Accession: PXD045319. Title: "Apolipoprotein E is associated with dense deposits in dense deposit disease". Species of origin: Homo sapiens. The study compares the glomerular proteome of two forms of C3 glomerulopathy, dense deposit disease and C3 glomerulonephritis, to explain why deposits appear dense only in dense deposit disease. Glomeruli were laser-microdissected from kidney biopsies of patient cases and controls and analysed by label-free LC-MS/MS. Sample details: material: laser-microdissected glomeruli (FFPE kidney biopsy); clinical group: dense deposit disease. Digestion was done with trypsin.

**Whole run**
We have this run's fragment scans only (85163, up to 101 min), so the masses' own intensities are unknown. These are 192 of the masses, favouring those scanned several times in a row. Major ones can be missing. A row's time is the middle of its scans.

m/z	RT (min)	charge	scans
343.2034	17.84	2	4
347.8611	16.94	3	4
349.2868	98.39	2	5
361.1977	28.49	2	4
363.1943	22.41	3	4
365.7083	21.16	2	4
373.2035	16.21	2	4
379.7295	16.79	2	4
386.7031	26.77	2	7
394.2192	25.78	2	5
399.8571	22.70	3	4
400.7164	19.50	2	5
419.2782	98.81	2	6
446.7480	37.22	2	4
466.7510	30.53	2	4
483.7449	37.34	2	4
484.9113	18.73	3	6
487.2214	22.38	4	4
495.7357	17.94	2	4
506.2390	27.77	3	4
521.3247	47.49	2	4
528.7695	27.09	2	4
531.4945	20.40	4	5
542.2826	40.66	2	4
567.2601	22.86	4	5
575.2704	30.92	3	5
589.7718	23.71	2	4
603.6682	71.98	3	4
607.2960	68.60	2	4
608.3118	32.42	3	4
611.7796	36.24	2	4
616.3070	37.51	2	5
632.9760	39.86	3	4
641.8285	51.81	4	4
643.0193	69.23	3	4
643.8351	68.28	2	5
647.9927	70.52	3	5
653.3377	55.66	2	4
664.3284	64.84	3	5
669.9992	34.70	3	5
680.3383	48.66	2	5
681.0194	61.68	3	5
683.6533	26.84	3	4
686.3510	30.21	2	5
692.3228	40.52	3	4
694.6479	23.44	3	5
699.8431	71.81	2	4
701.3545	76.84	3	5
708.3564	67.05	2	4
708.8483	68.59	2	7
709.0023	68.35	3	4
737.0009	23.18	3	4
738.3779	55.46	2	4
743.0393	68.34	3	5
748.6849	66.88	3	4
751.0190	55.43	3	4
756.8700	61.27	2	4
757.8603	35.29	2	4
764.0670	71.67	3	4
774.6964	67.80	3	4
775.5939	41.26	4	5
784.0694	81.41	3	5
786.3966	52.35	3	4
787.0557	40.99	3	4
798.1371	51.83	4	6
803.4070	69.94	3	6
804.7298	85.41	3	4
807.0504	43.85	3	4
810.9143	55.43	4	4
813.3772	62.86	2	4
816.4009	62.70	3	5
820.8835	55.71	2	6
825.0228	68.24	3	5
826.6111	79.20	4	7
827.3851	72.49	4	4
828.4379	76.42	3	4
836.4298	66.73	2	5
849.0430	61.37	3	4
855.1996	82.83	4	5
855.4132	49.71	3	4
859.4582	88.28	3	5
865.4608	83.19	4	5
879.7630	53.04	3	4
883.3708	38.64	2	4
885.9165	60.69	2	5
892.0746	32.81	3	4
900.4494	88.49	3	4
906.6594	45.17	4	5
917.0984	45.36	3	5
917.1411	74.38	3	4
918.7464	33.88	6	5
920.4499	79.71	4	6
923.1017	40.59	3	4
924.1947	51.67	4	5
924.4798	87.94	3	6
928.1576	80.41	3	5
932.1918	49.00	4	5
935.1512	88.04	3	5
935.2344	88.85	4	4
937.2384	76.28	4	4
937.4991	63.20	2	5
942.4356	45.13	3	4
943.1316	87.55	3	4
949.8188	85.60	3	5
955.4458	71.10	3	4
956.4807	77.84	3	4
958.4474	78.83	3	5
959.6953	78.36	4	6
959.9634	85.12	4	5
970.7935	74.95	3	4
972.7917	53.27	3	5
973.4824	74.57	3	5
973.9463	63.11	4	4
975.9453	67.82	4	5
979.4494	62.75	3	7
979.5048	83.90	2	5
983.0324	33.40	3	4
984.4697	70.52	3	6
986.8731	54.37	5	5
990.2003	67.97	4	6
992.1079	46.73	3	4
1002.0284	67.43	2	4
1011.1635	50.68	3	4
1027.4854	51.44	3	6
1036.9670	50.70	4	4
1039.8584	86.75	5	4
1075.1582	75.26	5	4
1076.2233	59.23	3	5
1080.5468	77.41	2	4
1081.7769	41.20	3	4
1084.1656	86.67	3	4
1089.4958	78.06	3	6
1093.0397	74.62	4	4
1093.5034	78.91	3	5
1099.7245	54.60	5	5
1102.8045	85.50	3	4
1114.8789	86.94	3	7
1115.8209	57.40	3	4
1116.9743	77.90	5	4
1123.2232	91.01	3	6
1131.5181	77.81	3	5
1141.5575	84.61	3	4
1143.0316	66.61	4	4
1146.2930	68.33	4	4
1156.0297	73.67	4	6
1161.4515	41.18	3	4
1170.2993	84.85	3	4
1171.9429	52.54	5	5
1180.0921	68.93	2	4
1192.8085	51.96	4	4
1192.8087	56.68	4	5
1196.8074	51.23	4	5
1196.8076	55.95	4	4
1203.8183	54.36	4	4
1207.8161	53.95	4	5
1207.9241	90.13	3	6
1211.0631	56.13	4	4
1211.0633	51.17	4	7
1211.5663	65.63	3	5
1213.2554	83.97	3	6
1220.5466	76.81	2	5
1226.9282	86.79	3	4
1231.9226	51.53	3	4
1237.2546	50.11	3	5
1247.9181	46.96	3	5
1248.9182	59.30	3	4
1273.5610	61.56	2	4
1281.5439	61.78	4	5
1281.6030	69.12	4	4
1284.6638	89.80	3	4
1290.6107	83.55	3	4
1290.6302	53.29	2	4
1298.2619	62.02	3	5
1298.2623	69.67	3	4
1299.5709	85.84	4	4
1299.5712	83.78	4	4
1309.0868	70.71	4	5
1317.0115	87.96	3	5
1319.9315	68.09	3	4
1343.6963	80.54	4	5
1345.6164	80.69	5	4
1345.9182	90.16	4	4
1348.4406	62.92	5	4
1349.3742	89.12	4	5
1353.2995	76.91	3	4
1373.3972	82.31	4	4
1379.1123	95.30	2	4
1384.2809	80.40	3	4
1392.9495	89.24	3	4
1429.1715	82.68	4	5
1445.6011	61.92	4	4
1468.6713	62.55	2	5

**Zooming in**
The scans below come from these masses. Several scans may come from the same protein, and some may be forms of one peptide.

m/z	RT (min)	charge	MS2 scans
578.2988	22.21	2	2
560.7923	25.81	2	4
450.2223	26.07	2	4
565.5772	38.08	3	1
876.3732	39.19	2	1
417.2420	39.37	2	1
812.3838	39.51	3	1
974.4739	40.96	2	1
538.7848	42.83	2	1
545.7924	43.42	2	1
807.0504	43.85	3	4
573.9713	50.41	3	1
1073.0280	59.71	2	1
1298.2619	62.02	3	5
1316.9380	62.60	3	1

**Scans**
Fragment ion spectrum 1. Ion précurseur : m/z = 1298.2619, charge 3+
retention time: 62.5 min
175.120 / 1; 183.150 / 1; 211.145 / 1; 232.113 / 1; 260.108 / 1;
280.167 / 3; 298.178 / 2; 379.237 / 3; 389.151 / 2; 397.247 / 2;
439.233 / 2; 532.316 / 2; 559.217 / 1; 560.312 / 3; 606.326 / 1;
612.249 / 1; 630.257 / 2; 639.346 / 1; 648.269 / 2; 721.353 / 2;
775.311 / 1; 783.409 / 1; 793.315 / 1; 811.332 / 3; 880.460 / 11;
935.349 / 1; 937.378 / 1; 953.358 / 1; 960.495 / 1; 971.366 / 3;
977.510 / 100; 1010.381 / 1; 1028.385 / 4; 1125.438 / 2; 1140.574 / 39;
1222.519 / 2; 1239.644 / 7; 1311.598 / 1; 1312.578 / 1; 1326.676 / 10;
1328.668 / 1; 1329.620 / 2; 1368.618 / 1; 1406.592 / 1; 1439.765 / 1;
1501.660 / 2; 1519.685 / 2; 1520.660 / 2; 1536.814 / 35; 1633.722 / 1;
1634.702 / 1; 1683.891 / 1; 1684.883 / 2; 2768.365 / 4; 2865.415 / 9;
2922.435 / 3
Annotated peaks: 175.120 y1 +R, 439.233 y3 +TY, 639.346 y5 +TV, 783.409 y7 +GS, 880.460 y8 +P, 977.510 y9 +P, 1140.574 y10 +Y, 1239.644 y11 +V, 1326.676 y12 +S, 1439.765 y13 +L, 1536.814 y14 +P, 1683.891 y15 +F, 2768.365 y26, 2865.415 y27 +P, 2922.435 y28 +G, 260.108 b2 +C(+57.02)V, 389.151 b3 +E, 648.269 b6 +STA, 811.332 b7 +Y, 971.366 b8 +C(+57.02), 1028.385 b9 +G, 1125.438 b10 +P, 1406.592 b13 +PPS, 1633.722 b15 +IN, 960.495 y9-NH3, 559.217 b5-H2O, 630.257 b6-H2O, 793.315 b7-H2O, 953.358 b8-H2O, 1010.381 b9-H2O, 1501.660 b14-H2O, 232.113 a2, 183.150 int(PL-CO), 211.145 int(PL), 280.167 int(PSI-H2O), 298.178 int(PSI), 397.247 int(PLSV), 560.312 int(PLSVY), 606.326 int(PPPSIN), 1684.883 y15 13C
Top hit: C(+57.02)VESTAYC(+57.02)GPPPSINN(+0.98)GDTTSFPLSVYPPGSTVTYR (more likely than not, 75%); alternatively C(+57.02)VESTAYC(+57.02)GPPPSIN(+0.98)NGDTTSFPLSVYPPGSTVTYR (less likely, 20%)
Source protein: Complement factor H-related protein 5 (CFHR5, Q9BXR6)

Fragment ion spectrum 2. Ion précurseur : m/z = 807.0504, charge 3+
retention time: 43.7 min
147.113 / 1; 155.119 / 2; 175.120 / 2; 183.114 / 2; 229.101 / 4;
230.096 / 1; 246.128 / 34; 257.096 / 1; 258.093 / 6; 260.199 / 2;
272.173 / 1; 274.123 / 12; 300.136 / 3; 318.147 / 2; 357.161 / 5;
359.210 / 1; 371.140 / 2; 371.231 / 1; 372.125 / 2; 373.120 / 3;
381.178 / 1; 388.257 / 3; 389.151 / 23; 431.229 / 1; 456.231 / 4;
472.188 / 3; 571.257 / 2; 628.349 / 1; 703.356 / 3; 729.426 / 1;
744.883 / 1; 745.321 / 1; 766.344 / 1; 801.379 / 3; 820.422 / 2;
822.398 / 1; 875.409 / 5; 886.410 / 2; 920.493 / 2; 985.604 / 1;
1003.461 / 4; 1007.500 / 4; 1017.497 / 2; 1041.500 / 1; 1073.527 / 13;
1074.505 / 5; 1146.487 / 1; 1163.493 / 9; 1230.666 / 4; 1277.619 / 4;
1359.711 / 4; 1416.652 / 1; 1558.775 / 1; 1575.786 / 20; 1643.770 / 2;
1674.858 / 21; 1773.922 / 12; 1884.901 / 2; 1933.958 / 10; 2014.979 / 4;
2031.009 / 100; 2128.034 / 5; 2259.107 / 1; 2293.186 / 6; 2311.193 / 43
Annotated peaks: 147.113 y1 +K, 260.199 y2 +L, 388.257 y3 +Q, 729.426 y6 +NNI, 1230.666 y10, 1359.711 y11 +E, 744.883 y12++ +E, 1575.786 y13 +S, 1674.858 y14 +V, 1773.922 y15 +V, 1933.958 y16 +C(+57.02), 2031.009 y17 +P, 1073.527 y18++ +D, 2259.107 y19 +L, 274.123 b2 +C(+57.02)L, 389.151 b3 +D, 371.231 y3-NH3, 1007.500 y17-NH3++, 2128.034 y18-H2O, 371.140 b3-H2O, 246.128 a2, 801.379 precursor-NH3+++, 230.096 int(PC(+57.02)-CO), 258.093 int(PC(+57.02)), 357.161 int(PC(+57.02)V), 373.120 int(DPC(+57.02)), 456.231 int(PC(+57.02)VV), 472.188 int(DPC(+57.02)V)
Top hit: C(+57.02)LDPC(+57.02)VVSEENMNK(+14.02)NNIQLK (highly likely, 85%); alternatively anything else (less likely, 15%)
Source protein: Complement factor H-related protein 5 (CFHR5, Q9BXR6)

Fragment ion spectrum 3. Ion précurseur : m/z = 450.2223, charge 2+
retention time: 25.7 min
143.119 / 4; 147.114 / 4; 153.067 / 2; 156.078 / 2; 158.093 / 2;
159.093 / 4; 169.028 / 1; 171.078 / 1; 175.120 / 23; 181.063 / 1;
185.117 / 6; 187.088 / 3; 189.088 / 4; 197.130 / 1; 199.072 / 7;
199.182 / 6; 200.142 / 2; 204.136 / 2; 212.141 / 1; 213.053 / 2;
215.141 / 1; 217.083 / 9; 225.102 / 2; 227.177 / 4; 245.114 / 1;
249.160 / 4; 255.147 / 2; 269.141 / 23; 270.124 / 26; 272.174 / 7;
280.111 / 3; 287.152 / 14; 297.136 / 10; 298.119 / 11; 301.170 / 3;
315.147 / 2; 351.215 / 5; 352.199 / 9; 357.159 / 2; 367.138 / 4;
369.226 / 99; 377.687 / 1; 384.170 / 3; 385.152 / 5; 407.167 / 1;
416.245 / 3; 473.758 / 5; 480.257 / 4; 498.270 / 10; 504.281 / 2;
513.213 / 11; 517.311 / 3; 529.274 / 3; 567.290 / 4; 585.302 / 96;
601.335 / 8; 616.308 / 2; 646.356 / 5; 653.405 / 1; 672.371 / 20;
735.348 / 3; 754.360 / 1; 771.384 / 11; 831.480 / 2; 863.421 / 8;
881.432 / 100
Annotated peaks: 175.120 y1 +R, 272.174 y2 +P, 369.226 y3 +P, 498.270 y4 +E, 585.302 y5 +S, 771.384 y6 +W, 315.147 b2 +QW, 158.093 y1-NH3, 255.147 y2-NH3, 351.215 y3-H2O, 352.199 y3-NH3, 480.257 y4-H2O, 567.290 y5-H2O, 754.360 y6-NH3, 297.136 b2-H2O, 298.119 b2-NH3, 384.170 b3-H2O, 385.152 b3-NH3, 513.213 b4-H2O, 287.152 a2, 189.088 int(SE-CO), 199.072 int(SE-H2O), 217.083 int(SE), 159.093 Imm-W
Top hit: QWSEPPR (almost certain, 99%)
Source protein: Complement factor H-related protein 5 (CFHR5, Q9BXR6)

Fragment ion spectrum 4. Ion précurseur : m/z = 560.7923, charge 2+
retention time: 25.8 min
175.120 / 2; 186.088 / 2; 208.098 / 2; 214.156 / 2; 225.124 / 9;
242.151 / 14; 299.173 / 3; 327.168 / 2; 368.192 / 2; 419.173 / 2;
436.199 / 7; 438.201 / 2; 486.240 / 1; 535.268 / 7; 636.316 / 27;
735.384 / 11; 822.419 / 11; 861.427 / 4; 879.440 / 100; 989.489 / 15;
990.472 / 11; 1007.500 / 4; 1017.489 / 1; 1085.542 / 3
Annotated peaks: 175.120 y1 +R, 436.199 y3 +TC(+57.02), 535.268 y4 +V, 636.316 y5 +T, 735.384 y6 +V, 822.419 y7 +S, 879.440 y8 +G, 1007.500 y9 +Q, 242.151 b2 +LQ, 299.173 b3 +G, 419.173 y3-NH3, 861.427 y8-H2O, 989.489 y9-H2O, 990.472 y9-NH3, 225.124 b2-NH3, 214.156 a2, 186.088 int(QG)
Top hit: LQGSVTVTC(+57.02)R (almost certain, 99%)
Source protein: Complement factor H-related protein 5 (CFHR5, Q9BXR6)

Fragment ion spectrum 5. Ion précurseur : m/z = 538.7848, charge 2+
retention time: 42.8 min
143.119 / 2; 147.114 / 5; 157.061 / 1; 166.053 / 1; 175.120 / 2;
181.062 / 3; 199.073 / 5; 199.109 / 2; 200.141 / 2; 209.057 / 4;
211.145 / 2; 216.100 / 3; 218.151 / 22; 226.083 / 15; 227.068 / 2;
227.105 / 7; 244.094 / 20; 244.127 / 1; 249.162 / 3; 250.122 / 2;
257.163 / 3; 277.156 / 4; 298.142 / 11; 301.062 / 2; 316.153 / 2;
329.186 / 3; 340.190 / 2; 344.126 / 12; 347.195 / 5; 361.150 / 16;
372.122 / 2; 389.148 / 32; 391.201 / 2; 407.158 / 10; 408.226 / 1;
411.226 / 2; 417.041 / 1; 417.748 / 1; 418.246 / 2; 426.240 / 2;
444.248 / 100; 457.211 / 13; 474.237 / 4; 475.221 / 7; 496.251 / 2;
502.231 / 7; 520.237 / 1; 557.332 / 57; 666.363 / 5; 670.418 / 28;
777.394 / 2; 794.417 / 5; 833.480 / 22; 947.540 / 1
Annotated peaks: 147.114 y1 +K, 218.151 y2 +A, 347.195 y3 +E, 444.248 y4 +P, 557.332 y5 +L, 670.418 y6 +L, 833.480 y7 +Y, 244.094 b2 +EN, 407.158 b3 +Y, 200.141 y2-H2O, 329.186 y3-H2O, 426.240 y4-H2O, 226.083 b2-H2O, 227.068 b2-NH3, 389.148 b3-H2O, 502.231 b4-H2O, 216.100 a2, 199.109 int(PE-CO), 211.145 int(LP), 227.105 int(PE), 249.162 int(YL-CO), 277.156 int(YL), 298.142 int(PEA), 340.190 int(LPE), 391.201 int(NYL), 411.226 int(LPEA)
Top hit: ENYLLPEAK (almost certain, 99%)
Source protein: Complement factor H-related protein 5 (CFHR5, Q9BXR6)

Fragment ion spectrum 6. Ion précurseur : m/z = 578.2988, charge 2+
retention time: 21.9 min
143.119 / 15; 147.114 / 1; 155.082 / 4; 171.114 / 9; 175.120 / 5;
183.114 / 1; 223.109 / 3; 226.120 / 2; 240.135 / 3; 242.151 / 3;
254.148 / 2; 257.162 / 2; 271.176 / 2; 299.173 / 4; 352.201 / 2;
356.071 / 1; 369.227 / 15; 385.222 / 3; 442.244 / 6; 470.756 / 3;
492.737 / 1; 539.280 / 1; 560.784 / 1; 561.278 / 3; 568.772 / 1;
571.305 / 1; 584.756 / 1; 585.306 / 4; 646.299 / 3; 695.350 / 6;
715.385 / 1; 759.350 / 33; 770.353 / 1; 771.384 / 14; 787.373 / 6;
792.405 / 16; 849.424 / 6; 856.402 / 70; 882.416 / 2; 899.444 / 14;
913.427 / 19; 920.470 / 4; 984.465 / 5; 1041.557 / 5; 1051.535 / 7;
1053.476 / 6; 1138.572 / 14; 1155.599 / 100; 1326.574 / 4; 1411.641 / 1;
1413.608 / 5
Relative to scan 3, the neutral mass is about 256.15 Da heavier. Recurring here: scan 3's y1, y3, y5 and y6. Shifted by that mass: that scan's b2 to 571.305 (b4 here).
Annotated peaks: 175.120 y1 +R, 369.227 y3 +PP, 585.306 y5 +SE, 771.384 y6 +W, 899.444 y7 +Q, 1041.557 y8 +K(+14.02), 257.162 b2 +NK(+14.02), 385.222 b3 +Q, 571.305 b4 +W, 787.373 b6 +SE, 352.201 y3-NH3, 882.416 y7-NH3, 240.135 b2-NH3, 770.353 b6-NH3, 1155.599 precursor
Top hit: NK(+14.02)QWSEPPR (highly likely, 90%)
Source protein: Complement factor H-related protein 5 (CFHR5, Q9BXR6)

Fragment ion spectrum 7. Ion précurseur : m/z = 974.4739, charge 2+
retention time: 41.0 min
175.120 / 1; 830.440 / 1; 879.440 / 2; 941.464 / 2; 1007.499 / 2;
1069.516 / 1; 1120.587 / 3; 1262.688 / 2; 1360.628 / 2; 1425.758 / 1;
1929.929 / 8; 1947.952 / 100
Annotated peaks: 175.120 y1 +R, 879.440 y8, 1007.499 y9 +Q, 1120.587 y10 +L, 1262.688 y11 +K(+14.02), 1425.758 y12 +Y, 830.440 y14++ +SF, 941.464 b7, 1069.516 b8 +Q, 1947.952 precursor
Top hit: C(+57.02)QSFYK(+14.02)LQGSVTVTC(+57.02)R (about even, 40%); alternatively anything else (about even, 60%)
Source protein: Complement factor H-related protein 5 (CFHR5, Q9BXR6), if the peptide is right

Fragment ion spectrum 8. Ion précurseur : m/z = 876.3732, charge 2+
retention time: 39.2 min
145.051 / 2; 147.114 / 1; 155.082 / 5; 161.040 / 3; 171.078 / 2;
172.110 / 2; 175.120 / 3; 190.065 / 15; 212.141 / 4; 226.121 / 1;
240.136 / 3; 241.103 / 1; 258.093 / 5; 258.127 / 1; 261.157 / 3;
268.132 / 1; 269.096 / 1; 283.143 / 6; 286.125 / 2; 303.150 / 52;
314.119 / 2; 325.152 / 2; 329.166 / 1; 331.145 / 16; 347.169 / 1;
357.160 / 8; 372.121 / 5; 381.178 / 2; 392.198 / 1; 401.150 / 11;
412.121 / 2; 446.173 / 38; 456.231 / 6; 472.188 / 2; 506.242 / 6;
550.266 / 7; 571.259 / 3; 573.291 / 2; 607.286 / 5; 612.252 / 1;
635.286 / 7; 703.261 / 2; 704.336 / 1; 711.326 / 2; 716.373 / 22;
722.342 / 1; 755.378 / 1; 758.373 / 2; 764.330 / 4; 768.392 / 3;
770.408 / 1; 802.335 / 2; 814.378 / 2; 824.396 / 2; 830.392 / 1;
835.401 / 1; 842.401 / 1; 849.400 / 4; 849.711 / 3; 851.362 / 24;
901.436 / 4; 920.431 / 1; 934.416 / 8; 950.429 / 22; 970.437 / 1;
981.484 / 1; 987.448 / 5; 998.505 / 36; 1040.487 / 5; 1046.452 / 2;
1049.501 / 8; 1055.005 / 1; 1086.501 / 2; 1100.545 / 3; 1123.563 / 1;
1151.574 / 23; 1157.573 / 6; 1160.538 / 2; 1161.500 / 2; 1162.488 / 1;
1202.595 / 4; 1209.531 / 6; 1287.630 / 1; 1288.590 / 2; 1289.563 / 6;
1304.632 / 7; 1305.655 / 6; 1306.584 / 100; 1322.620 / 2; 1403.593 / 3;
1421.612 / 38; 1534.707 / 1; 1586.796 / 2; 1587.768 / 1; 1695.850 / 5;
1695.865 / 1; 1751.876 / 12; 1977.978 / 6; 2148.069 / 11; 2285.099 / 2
Annotated peaks: 147.114 y1 +K, 261.157 y2 +N, 392.198 y3 +M, 506.242 y4 +N, 635.286 y5 +E, 764.330 y6 +E, 851.362 y7 +S, 950.429 y8 +V, 1049.501 y9 +V, 1209.531 y10 +C(+57.02), 1306.584 y11 +P, 1421.612 y12 +D, 1534.707 y13 +L, 331.145 b2 +(+57.02)-C(+57.02)L, 446.173 b3 +D, 703.261 b5 +PC(+57.02), 802.335 b6 +V, 1289.563 y11-NH3, 1403.593 y12-H2O, 190.065 a1, 303.150 a2, 258.093 int(PC(+57.02)), 357.160 int(PC(+57.02)V), 456.231 int(PC(+57.02)VV), 472.188 int(DPC(+57.02)V)
Top hit: (+57.02)-C(+57.02)LDPC(+57.02)VVSEENMNK (more likely than not, 70%); alternatively anything else (less likely, 30%)
Source protein: Complement factor H-related protein 5 (CFHR5, Q9BXR6), if the peptide is right

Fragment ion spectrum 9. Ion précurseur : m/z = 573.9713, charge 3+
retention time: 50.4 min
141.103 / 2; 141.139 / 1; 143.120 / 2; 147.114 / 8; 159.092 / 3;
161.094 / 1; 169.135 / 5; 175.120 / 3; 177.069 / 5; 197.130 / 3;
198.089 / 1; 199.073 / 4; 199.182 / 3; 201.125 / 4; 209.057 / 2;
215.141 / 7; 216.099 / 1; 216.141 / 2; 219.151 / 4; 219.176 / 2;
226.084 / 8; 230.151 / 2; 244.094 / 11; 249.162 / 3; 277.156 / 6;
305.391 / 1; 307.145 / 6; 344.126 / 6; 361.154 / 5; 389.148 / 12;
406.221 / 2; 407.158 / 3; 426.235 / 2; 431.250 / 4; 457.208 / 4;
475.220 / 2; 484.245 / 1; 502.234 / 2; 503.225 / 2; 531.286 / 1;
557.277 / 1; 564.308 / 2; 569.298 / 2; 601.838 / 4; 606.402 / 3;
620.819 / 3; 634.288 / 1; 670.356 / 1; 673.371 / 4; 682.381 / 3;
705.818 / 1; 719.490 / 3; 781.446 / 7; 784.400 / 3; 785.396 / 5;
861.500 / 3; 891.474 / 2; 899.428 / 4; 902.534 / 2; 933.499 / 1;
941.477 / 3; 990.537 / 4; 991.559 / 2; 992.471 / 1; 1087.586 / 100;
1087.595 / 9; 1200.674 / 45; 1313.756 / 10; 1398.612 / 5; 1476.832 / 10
Relative to scan 5, this peptide measures about 643.34 Da heavier. The peaks in common include that scan's b2, b3 and y1. Shifted by that mass: that scan's y2 to 861.500 (y7 here), y3 to 990.537 (y8 here), y4 to 1087.586 (y9 here), y5 to 1200.674 (y10 here), y6 to 1313.756 (y11 here).
Annotated peaks: 147.114 y1 +K, 307.145 y2 +C(+57.02), 406.221 y3 +V, 861.500 y7, 431.250 y7++, 990.537 y8 +E, 1087.586 y9 +P, 1200.674 y10 +L, 1313.756 y11 +L, 1476.832 y12 +Y, 244.094 b2 +EN, 407.158 b3 +Y, 226.084 b2-H2O, 389.148 b3-H2O, 502.234 b4-H2O, 503.225 b4-NH3, 216.099 a2, 249.162 int(YL-CO), 277.156 int(YL), 569.298 int(PEAK(+14.02)E), 682.381 int(PEAK(+14.02)EI)
Top hit: ENYLLPEAK(+14.02)EIVC(+57.02)K (more likely than not, 70%); alternatively ENYLLPEAKE(+14.02)IVC(+57.02)K (less likely, 15%); alternatively anything else (less likely, 15%)
Source protein: Complement factor H-related protein 5 (CFHR5, Q9BXR6)

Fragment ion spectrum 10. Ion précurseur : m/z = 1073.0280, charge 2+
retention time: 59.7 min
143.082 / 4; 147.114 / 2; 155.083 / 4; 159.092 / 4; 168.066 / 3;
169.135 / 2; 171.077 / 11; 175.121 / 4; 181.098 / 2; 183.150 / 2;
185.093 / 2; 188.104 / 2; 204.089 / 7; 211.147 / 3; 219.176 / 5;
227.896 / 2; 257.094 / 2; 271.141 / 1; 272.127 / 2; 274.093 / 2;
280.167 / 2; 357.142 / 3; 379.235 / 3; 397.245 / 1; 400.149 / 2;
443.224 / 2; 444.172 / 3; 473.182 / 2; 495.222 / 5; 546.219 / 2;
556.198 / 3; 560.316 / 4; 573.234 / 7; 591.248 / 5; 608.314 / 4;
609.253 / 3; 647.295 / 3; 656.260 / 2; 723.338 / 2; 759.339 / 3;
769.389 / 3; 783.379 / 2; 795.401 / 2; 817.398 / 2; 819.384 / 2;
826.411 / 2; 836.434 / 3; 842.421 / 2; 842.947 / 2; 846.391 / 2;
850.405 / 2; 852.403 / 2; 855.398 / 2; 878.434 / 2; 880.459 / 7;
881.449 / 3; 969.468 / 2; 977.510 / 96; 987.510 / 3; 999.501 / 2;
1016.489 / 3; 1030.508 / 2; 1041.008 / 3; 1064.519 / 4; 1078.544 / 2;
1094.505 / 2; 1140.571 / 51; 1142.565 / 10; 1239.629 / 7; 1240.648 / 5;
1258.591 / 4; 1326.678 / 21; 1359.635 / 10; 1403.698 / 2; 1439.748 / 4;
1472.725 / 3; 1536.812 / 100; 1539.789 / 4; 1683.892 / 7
Annotated peaks: 175.121 y1 +R, 880.459 y8, 977.510 y9 +P, 1140.571 y10 +Y, 1239.629 y11 +V, 1326.678 y12 +S, 1439.748 y13 +L, 1536.812 y14 +P, 1683.892 y15 +F, 609.253 b6, 819.384 b8 +PL, 357.142 b4-H2O, 444.172 b5-H2O, 591.248 b6-H2O, 1064.519 precursor-NH3++, 155.083 int(PG), 183.150 int(PL-CO), 211.147 int(PL), 397.245 int(PLSV)
Top hit: GDTTSFPLSVYPPGSTVTYR (highly likely, 90%)
Source protein: Complement factor H-related protein 5 (CFHR5, Q9BXR6)

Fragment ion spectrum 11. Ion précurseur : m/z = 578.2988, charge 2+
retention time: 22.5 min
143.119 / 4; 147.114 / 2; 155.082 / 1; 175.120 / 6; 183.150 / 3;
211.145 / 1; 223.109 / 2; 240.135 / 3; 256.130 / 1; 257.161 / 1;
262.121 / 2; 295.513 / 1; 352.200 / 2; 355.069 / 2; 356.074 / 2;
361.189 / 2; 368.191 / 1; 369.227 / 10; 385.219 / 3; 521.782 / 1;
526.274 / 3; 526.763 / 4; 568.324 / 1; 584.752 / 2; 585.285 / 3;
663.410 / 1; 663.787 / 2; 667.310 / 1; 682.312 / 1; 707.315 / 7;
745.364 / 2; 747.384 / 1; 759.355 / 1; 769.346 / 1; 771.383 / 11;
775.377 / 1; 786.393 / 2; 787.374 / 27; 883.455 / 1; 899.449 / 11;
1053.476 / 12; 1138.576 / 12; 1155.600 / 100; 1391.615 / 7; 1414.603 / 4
The same precursor as scan 6. Shared peaks include scan 6's b2, b3, b6, y1, y3, y6 and y7.
Annotated peaks: 175.120 y1 +R, 369.227 y3 +PP, 771.383 y6 +WSE, 899.449 y7 +Q, 257.161 b2 +NK(+14.02), 385.219 b3 +Q, 787.374 b6 +WSE, 352.200 y3-NH3, 240.135 b2-NH3, 368.191 b3-NH3, 1155.600 precursor
Top hit: NK(+14.02)QWSEPPR (highly likely, 85%); alternatively anything else (less likely, 15%)
Source protein: Complement factor H-related protein 5 (CFHR5, Q9BXR6)

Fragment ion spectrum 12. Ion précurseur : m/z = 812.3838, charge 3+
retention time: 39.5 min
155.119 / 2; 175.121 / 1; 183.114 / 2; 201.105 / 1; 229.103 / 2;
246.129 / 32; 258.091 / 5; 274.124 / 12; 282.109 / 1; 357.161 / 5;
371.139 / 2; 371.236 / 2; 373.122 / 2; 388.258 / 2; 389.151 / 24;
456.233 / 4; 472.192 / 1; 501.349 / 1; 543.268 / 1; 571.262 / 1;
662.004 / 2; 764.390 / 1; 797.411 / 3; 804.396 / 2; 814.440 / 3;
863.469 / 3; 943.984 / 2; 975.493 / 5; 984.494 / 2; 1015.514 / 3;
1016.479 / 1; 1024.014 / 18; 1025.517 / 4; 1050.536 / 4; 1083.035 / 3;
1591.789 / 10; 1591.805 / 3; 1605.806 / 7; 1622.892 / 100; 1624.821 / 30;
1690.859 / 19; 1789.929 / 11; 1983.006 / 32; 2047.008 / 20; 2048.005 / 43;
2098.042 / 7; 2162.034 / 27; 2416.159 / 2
Annotated peaks: 388.258 y3 +QLK, 501.349 y4 +I, 1591.789 y13, 1690.859 y14 +V, 1789.929 y15 +V, 975.493 y16++ +C(+57.02), 2047.008 y17 +P, 1024.014 y17++, 2162.034 y18 +D, 274.124 b2 +C(+57.02)L, 389.151 b3 +D, 371.236 y3-NH3, 1983.006 y17-CH4SO, 2098.042 y18-CH4SO, 371.139 b3-H2O, 246.129 a2, 357.161 int(PC(+57.02)V), 373.122 int(DPC(+57.02)), 456.233 int(PC(+57.02)VV), 472.192 int(DPC(+57.02)V), 543.268 int(PC(+57.02)VVS), 2048.005 y17 13C
Top hit: C(+57.02)LDPC(+57.02)VVSEENM(+15.99)NK(+14.02)NNIQLK (less likely, 25%); alternatively C(+57.02)LDPC(+57.02)VVSEE(+14.02)NM(+15.99)NKNNIQLK (less likely, 5%); alternatively C(+57.02)LDPC(+57.02)VVSE(+14.02)ENM(+15.99)NKNNIQLK (less likely, 5%); alternatively anything else (more likely than not, 65%)
Source protein: Complement factor H-related protein 5 (CFHR5, Q9BXR6), if the peptide is right

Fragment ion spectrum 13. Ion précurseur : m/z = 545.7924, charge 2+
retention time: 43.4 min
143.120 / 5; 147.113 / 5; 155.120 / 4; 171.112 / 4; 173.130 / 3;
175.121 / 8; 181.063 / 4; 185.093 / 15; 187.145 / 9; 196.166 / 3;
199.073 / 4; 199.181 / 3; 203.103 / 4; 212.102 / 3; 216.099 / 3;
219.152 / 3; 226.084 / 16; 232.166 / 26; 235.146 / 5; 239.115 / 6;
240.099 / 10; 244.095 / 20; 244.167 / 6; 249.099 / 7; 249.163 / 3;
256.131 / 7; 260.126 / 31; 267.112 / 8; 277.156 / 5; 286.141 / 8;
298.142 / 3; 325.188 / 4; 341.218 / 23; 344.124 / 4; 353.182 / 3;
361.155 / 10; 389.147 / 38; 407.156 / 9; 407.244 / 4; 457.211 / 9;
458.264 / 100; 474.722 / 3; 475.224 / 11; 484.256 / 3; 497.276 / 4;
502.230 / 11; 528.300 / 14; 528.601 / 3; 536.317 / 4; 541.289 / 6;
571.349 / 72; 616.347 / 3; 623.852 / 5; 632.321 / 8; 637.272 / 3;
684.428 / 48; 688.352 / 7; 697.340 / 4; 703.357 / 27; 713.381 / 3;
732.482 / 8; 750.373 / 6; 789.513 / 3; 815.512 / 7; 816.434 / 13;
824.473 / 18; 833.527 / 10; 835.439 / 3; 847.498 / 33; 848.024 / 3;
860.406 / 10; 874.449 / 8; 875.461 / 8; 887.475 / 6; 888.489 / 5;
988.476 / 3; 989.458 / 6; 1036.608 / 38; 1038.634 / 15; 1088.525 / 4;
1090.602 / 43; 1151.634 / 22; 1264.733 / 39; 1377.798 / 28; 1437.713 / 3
Compared with scan 5, this peptide measures about 14.02 Da heavier. Recurring here: scan 5's b2 and b3. Moved by the same mass: scan 5's y2 to 232.166, y4 to 458.264, y5 to 571.349, y6 to 684.428, y7 to 847.498.
Annotated peaks: 232.166 y2 +AK(+14.02), 458.264 y4 +PE, 571.349 y5 +L, 684.428 y6 +L, 847.498 y7 +Y, 244.095 b2 +EN, 407.156 b3 +Y, 143.120 y1-H2O, 226.084 b2-H2O, 389.147 b3-H2O, 502.230 b4-H2O, 216.099 a2, 298.142 int(PEA)
Top hit: ENYLLPEAK(+14.02) (more likely than not, 80%); alternatively anything else (less likely, 20%)
Source protein: Complement factor H-related protein 5 (CFHR5, Q9BXR6), if the peptide is right

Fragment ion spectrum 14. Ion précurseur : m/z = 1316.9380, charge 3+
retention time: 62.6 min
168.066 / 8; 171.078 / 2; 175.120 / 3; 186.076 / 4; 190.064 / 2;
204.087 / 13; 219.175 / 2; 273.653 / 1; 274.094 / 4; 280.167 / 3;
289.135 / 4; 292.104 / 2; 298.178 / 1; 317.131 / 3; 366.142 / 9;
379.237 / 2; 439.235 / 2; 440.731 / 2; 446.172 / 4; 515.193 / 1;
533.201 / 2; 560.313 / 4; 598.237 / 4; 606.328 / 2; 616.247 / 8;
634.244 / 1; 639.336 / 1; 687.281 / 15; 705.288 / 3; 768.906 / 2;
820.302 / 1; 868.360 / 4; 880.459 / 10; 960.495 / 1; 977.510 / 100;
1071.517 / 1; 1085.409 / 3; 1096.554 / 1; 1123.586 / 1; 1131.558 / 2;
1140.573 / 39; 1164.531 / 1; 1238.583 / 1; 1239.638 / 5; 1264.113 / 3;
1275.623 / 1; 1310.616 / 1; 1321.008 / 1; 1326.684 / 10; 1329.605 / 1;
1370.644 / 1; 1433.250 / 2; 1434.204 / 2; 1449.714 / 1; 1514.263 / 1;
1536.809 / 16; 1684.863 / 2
Annotated peaks: 175.120 y1 +R, 439.235 y3 +TY, 639.336 y5 +TV, 880.459 y8 +PGS, 440.731 y8++, 977.510 y9 +P, 1140.573 y10 +Y, 1239.638 y11 +V, 1326.684 y12 +S, 1536.809 y14 +PL, 768.906 y14++, 317.131 b2 +(+57.02)-C(+57.02)V, 446.172 b3 +E, 533.201 b4 +S, 634.244 b5 +T, 705.288 b6 +A, 868.360 b7 +Y, 1085.409 b9 +C(+57.02)G, 960.495 y9-NH3, 515.193 b4-H2O, 616.247 b5-H2O, 687.281 b6-H2O, 190.064 a1, 289.135 a2, 280.167 int(PSI-H2O), 298.178 int(PSI), 560.313 int(PLSVY), 606.328 int(PPPSIN)
Top hit: (+57.02)-C(+57.02)VESTAYC(+57.02)GPPPSINNGDTTSFPLSVYPPGSTVTYR (about even, 40%); alternatively anything else (about even, 60%)
Source protein: Complement factor H-related protein 5 (CFHR5, Q9BXR6), if the peptide is right

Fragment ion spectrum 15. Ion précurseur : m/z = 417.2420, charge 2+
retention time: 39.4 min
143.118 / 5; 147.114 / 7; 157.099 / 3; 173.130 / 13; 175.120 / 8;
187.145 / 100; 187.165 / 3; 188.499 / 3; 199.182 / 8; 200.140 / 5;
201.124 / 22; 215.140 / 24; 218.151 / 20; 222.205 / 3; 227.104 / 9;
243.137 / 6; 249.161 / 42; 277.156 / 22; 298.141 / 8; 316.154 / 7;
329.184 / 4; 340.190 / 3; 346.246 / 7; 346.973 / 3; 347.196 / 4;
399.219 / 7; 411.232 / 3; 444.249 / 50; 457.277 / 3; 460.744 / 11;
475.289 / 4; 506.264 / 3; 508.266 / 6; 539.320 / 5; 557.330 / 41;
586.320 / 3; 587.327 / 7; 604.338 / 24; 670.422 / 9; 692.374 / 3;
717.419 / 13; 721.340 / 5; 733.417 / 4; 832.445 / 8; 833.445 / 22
Compared with scan 5, the neutral mass is about 243.09 Da lighter. Recurring here: scan 5's y1, y2, y3, y4, y5 and y6.
Annotated peaks: 147.114 y1 +K, 218.151 y2 +A, 347.196 y3 +E, 444.249 y4 +P, 557.330 y5 +L, 670.422 y6 +L, 277.156 b2 +YL, 200.140 y2-H2O, 201.124 y2-NH3, 329.184 y3-H2O, 539.320 y5-H2O, 249.161 a2, 298.141 int(PEA), 340.190 int(LPE)
Top hit: YLLPEAK (almost certain, 99%)
Source protein: Complement factor H-related protein 5 (CFHR5, Q9BXR6) (or a close relative)

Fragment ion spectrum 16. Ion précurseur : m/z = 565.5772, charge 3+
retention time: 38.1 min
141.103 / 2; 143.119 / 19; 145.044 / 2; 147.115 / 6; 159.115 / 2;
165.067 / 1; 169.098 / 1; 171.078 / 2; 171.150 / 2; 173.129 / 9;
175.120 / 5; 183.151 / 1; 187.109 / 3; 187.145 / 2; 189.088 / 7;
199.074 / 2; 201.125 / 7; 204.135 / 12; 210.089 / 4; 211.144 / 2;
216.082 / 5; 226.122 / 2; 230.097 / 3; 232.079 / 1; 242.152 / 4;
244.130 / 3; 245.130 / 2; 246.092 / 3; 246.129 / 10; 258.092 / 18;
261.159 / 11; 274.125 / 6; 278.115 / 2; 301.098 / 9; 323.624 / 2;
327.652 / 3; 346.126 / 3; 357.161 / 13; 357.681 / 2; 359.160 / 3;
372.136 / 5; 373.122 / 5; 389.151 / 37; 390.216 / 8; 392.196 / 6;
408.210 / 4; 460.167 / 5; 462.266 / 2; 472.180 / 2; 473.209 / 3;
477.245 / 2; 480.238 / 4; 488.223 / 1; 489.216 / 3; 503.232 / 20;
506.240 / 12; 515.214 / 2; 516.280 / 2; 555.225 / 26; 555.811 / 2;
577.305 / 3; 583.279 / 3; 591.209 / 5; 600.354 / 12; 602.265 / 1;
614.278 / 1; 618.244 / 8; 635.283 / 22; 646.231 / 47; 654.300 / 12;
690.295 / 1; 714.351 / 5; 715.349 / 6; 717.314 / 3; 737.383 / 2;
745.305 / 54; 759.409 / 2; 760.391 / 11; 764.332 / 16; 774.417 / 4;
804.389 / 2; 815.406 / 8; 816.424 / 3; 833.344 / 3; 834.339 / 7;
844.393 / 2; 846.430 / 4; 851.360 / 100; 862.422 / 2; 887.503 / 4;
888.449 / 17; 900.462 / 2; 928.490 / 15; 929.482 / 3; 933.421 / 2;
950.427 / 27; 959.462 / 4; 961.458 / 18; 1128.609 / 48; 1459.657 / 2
Compared with scan 2, the neutral mass is about 724.42 Da lighter. Recurring here: scan 2's b2, b3 and y1. Moved by the same mass: scan 2's y10 to 506.240 (y4 here), y11 to 635.283 (y5 here), y13 to 851.360 (y7 here), y14 to 950.427 (y8 here).
Annotated peaks: 147.115 y1 +K, 261.159 y2 +N, 392.196 y3 +M, 506.240 y4 +N, 635.283 y5 +E, 764.332 y6 +E, 851.360 y7 +S, 950.427 y8 +V, 274.125 b2 +C(+57.02)L, 389.151 b3 +D, 646.231 b5 +PC(+57.02), 745.305 b6 +V, 244.130 y2-NH3, 489.216 y4-NH3, 618.244 y5-NH3, 833.344 y7-H2O, 834.339 y7-NH3, 933.421 y8-NH3, 246.129 a2, 717.314 a6, 159.115 int(VS-CO), 169.098 int(VS-H2O), 187.109 int(VS), 230.097 int(PC(+57.02)-CO), 246.092 int(NM), 258.092 int(PC(+57.02)), 346.126 int(SEE), 357.161 int(PC(+57.02)V), 373.122 int(DPC(+57.02)), 460.167 int(SEEN)
Top hit: C(+57.02)LDPC(+57.02)VVSEENMNK (almost certain, 99%)
Source protein: Complement factor H-related protein 5 (CFHR5, Q9BXR6)

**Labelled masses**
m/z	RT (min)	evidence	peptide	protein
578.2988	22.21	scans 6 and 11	NK(+14.02)QWSEPPR	CFHR5
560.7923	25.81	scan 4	LQGSVTVTC(+57.02)R	CFHR5
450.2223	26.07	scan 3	QWSEPPR	CFHR5
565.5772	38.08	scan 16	C(+57.02)LDPC(+57.02)VVSEENMNK	CFHR5
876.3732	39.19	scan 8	(+57.02)-C(+57.02)LDPC(+57.02)VVSEENMNK (uncertain)	CFHR5, if the peptide is right
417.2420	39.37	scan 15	YLLPEAK	CFHR5 (or a close relative)
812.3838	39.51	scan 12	C(+57.02)LDPC(+57.02)VVSEENM(+15.99)NK(+14.02)NNIQLK (only a guess)	CFHR5, if the peptide is right
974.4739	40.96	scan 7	C(+57.02)QSFYK(+14.02)LQGSVTVTC(+57.02)R (only a guess)	CFHR5, if the peptide is right
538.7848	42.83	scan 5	ENYLLPEAK	CFHR5
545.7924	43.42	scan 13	ENYLLPEAK(+14.02) (uncertain)	CFHR5, if the peptide is right
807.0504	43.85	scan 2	C(+57.02)LDPC(+57.02)VVSEENMNK(+14.02)NNIQLK	CFHR5
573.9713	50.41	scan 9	ENYLLPEAK(+14.02)EIVC(+57.02)K (site uncertain)	CFHR5
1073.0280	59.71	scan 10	GDTTSFPLSVYPPGSTVTYR	CFHR5
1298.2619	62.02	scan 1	C(+57.02)VESTAYC(+57.02)GPPPSINN(+0.98)GDTTSFPLSVYPPGSTVTYR (site uncertain)	CFHR5
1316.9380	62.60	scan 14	(+57.02)-C(+57.02)VESTAYC(+57.02)GPPPSINNGDTTSFPLSVYPPGSTVTYR (only a guess)	CFHR5, if the peptide is right

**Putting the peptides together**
- Scans 1, 2, 3, 4, 5, 6, 9, 10, 11, 15 and 16: 10 peptides of Complement factor H-related protein 5 (CFHR5, Q9BXR6). These scans cover residues 419-432, 442-477 and 484-522 of its 569 residues. 1 of the peptides could also come from a close relative. Scans 7, 8, 12, 13 and 14 may belong here too.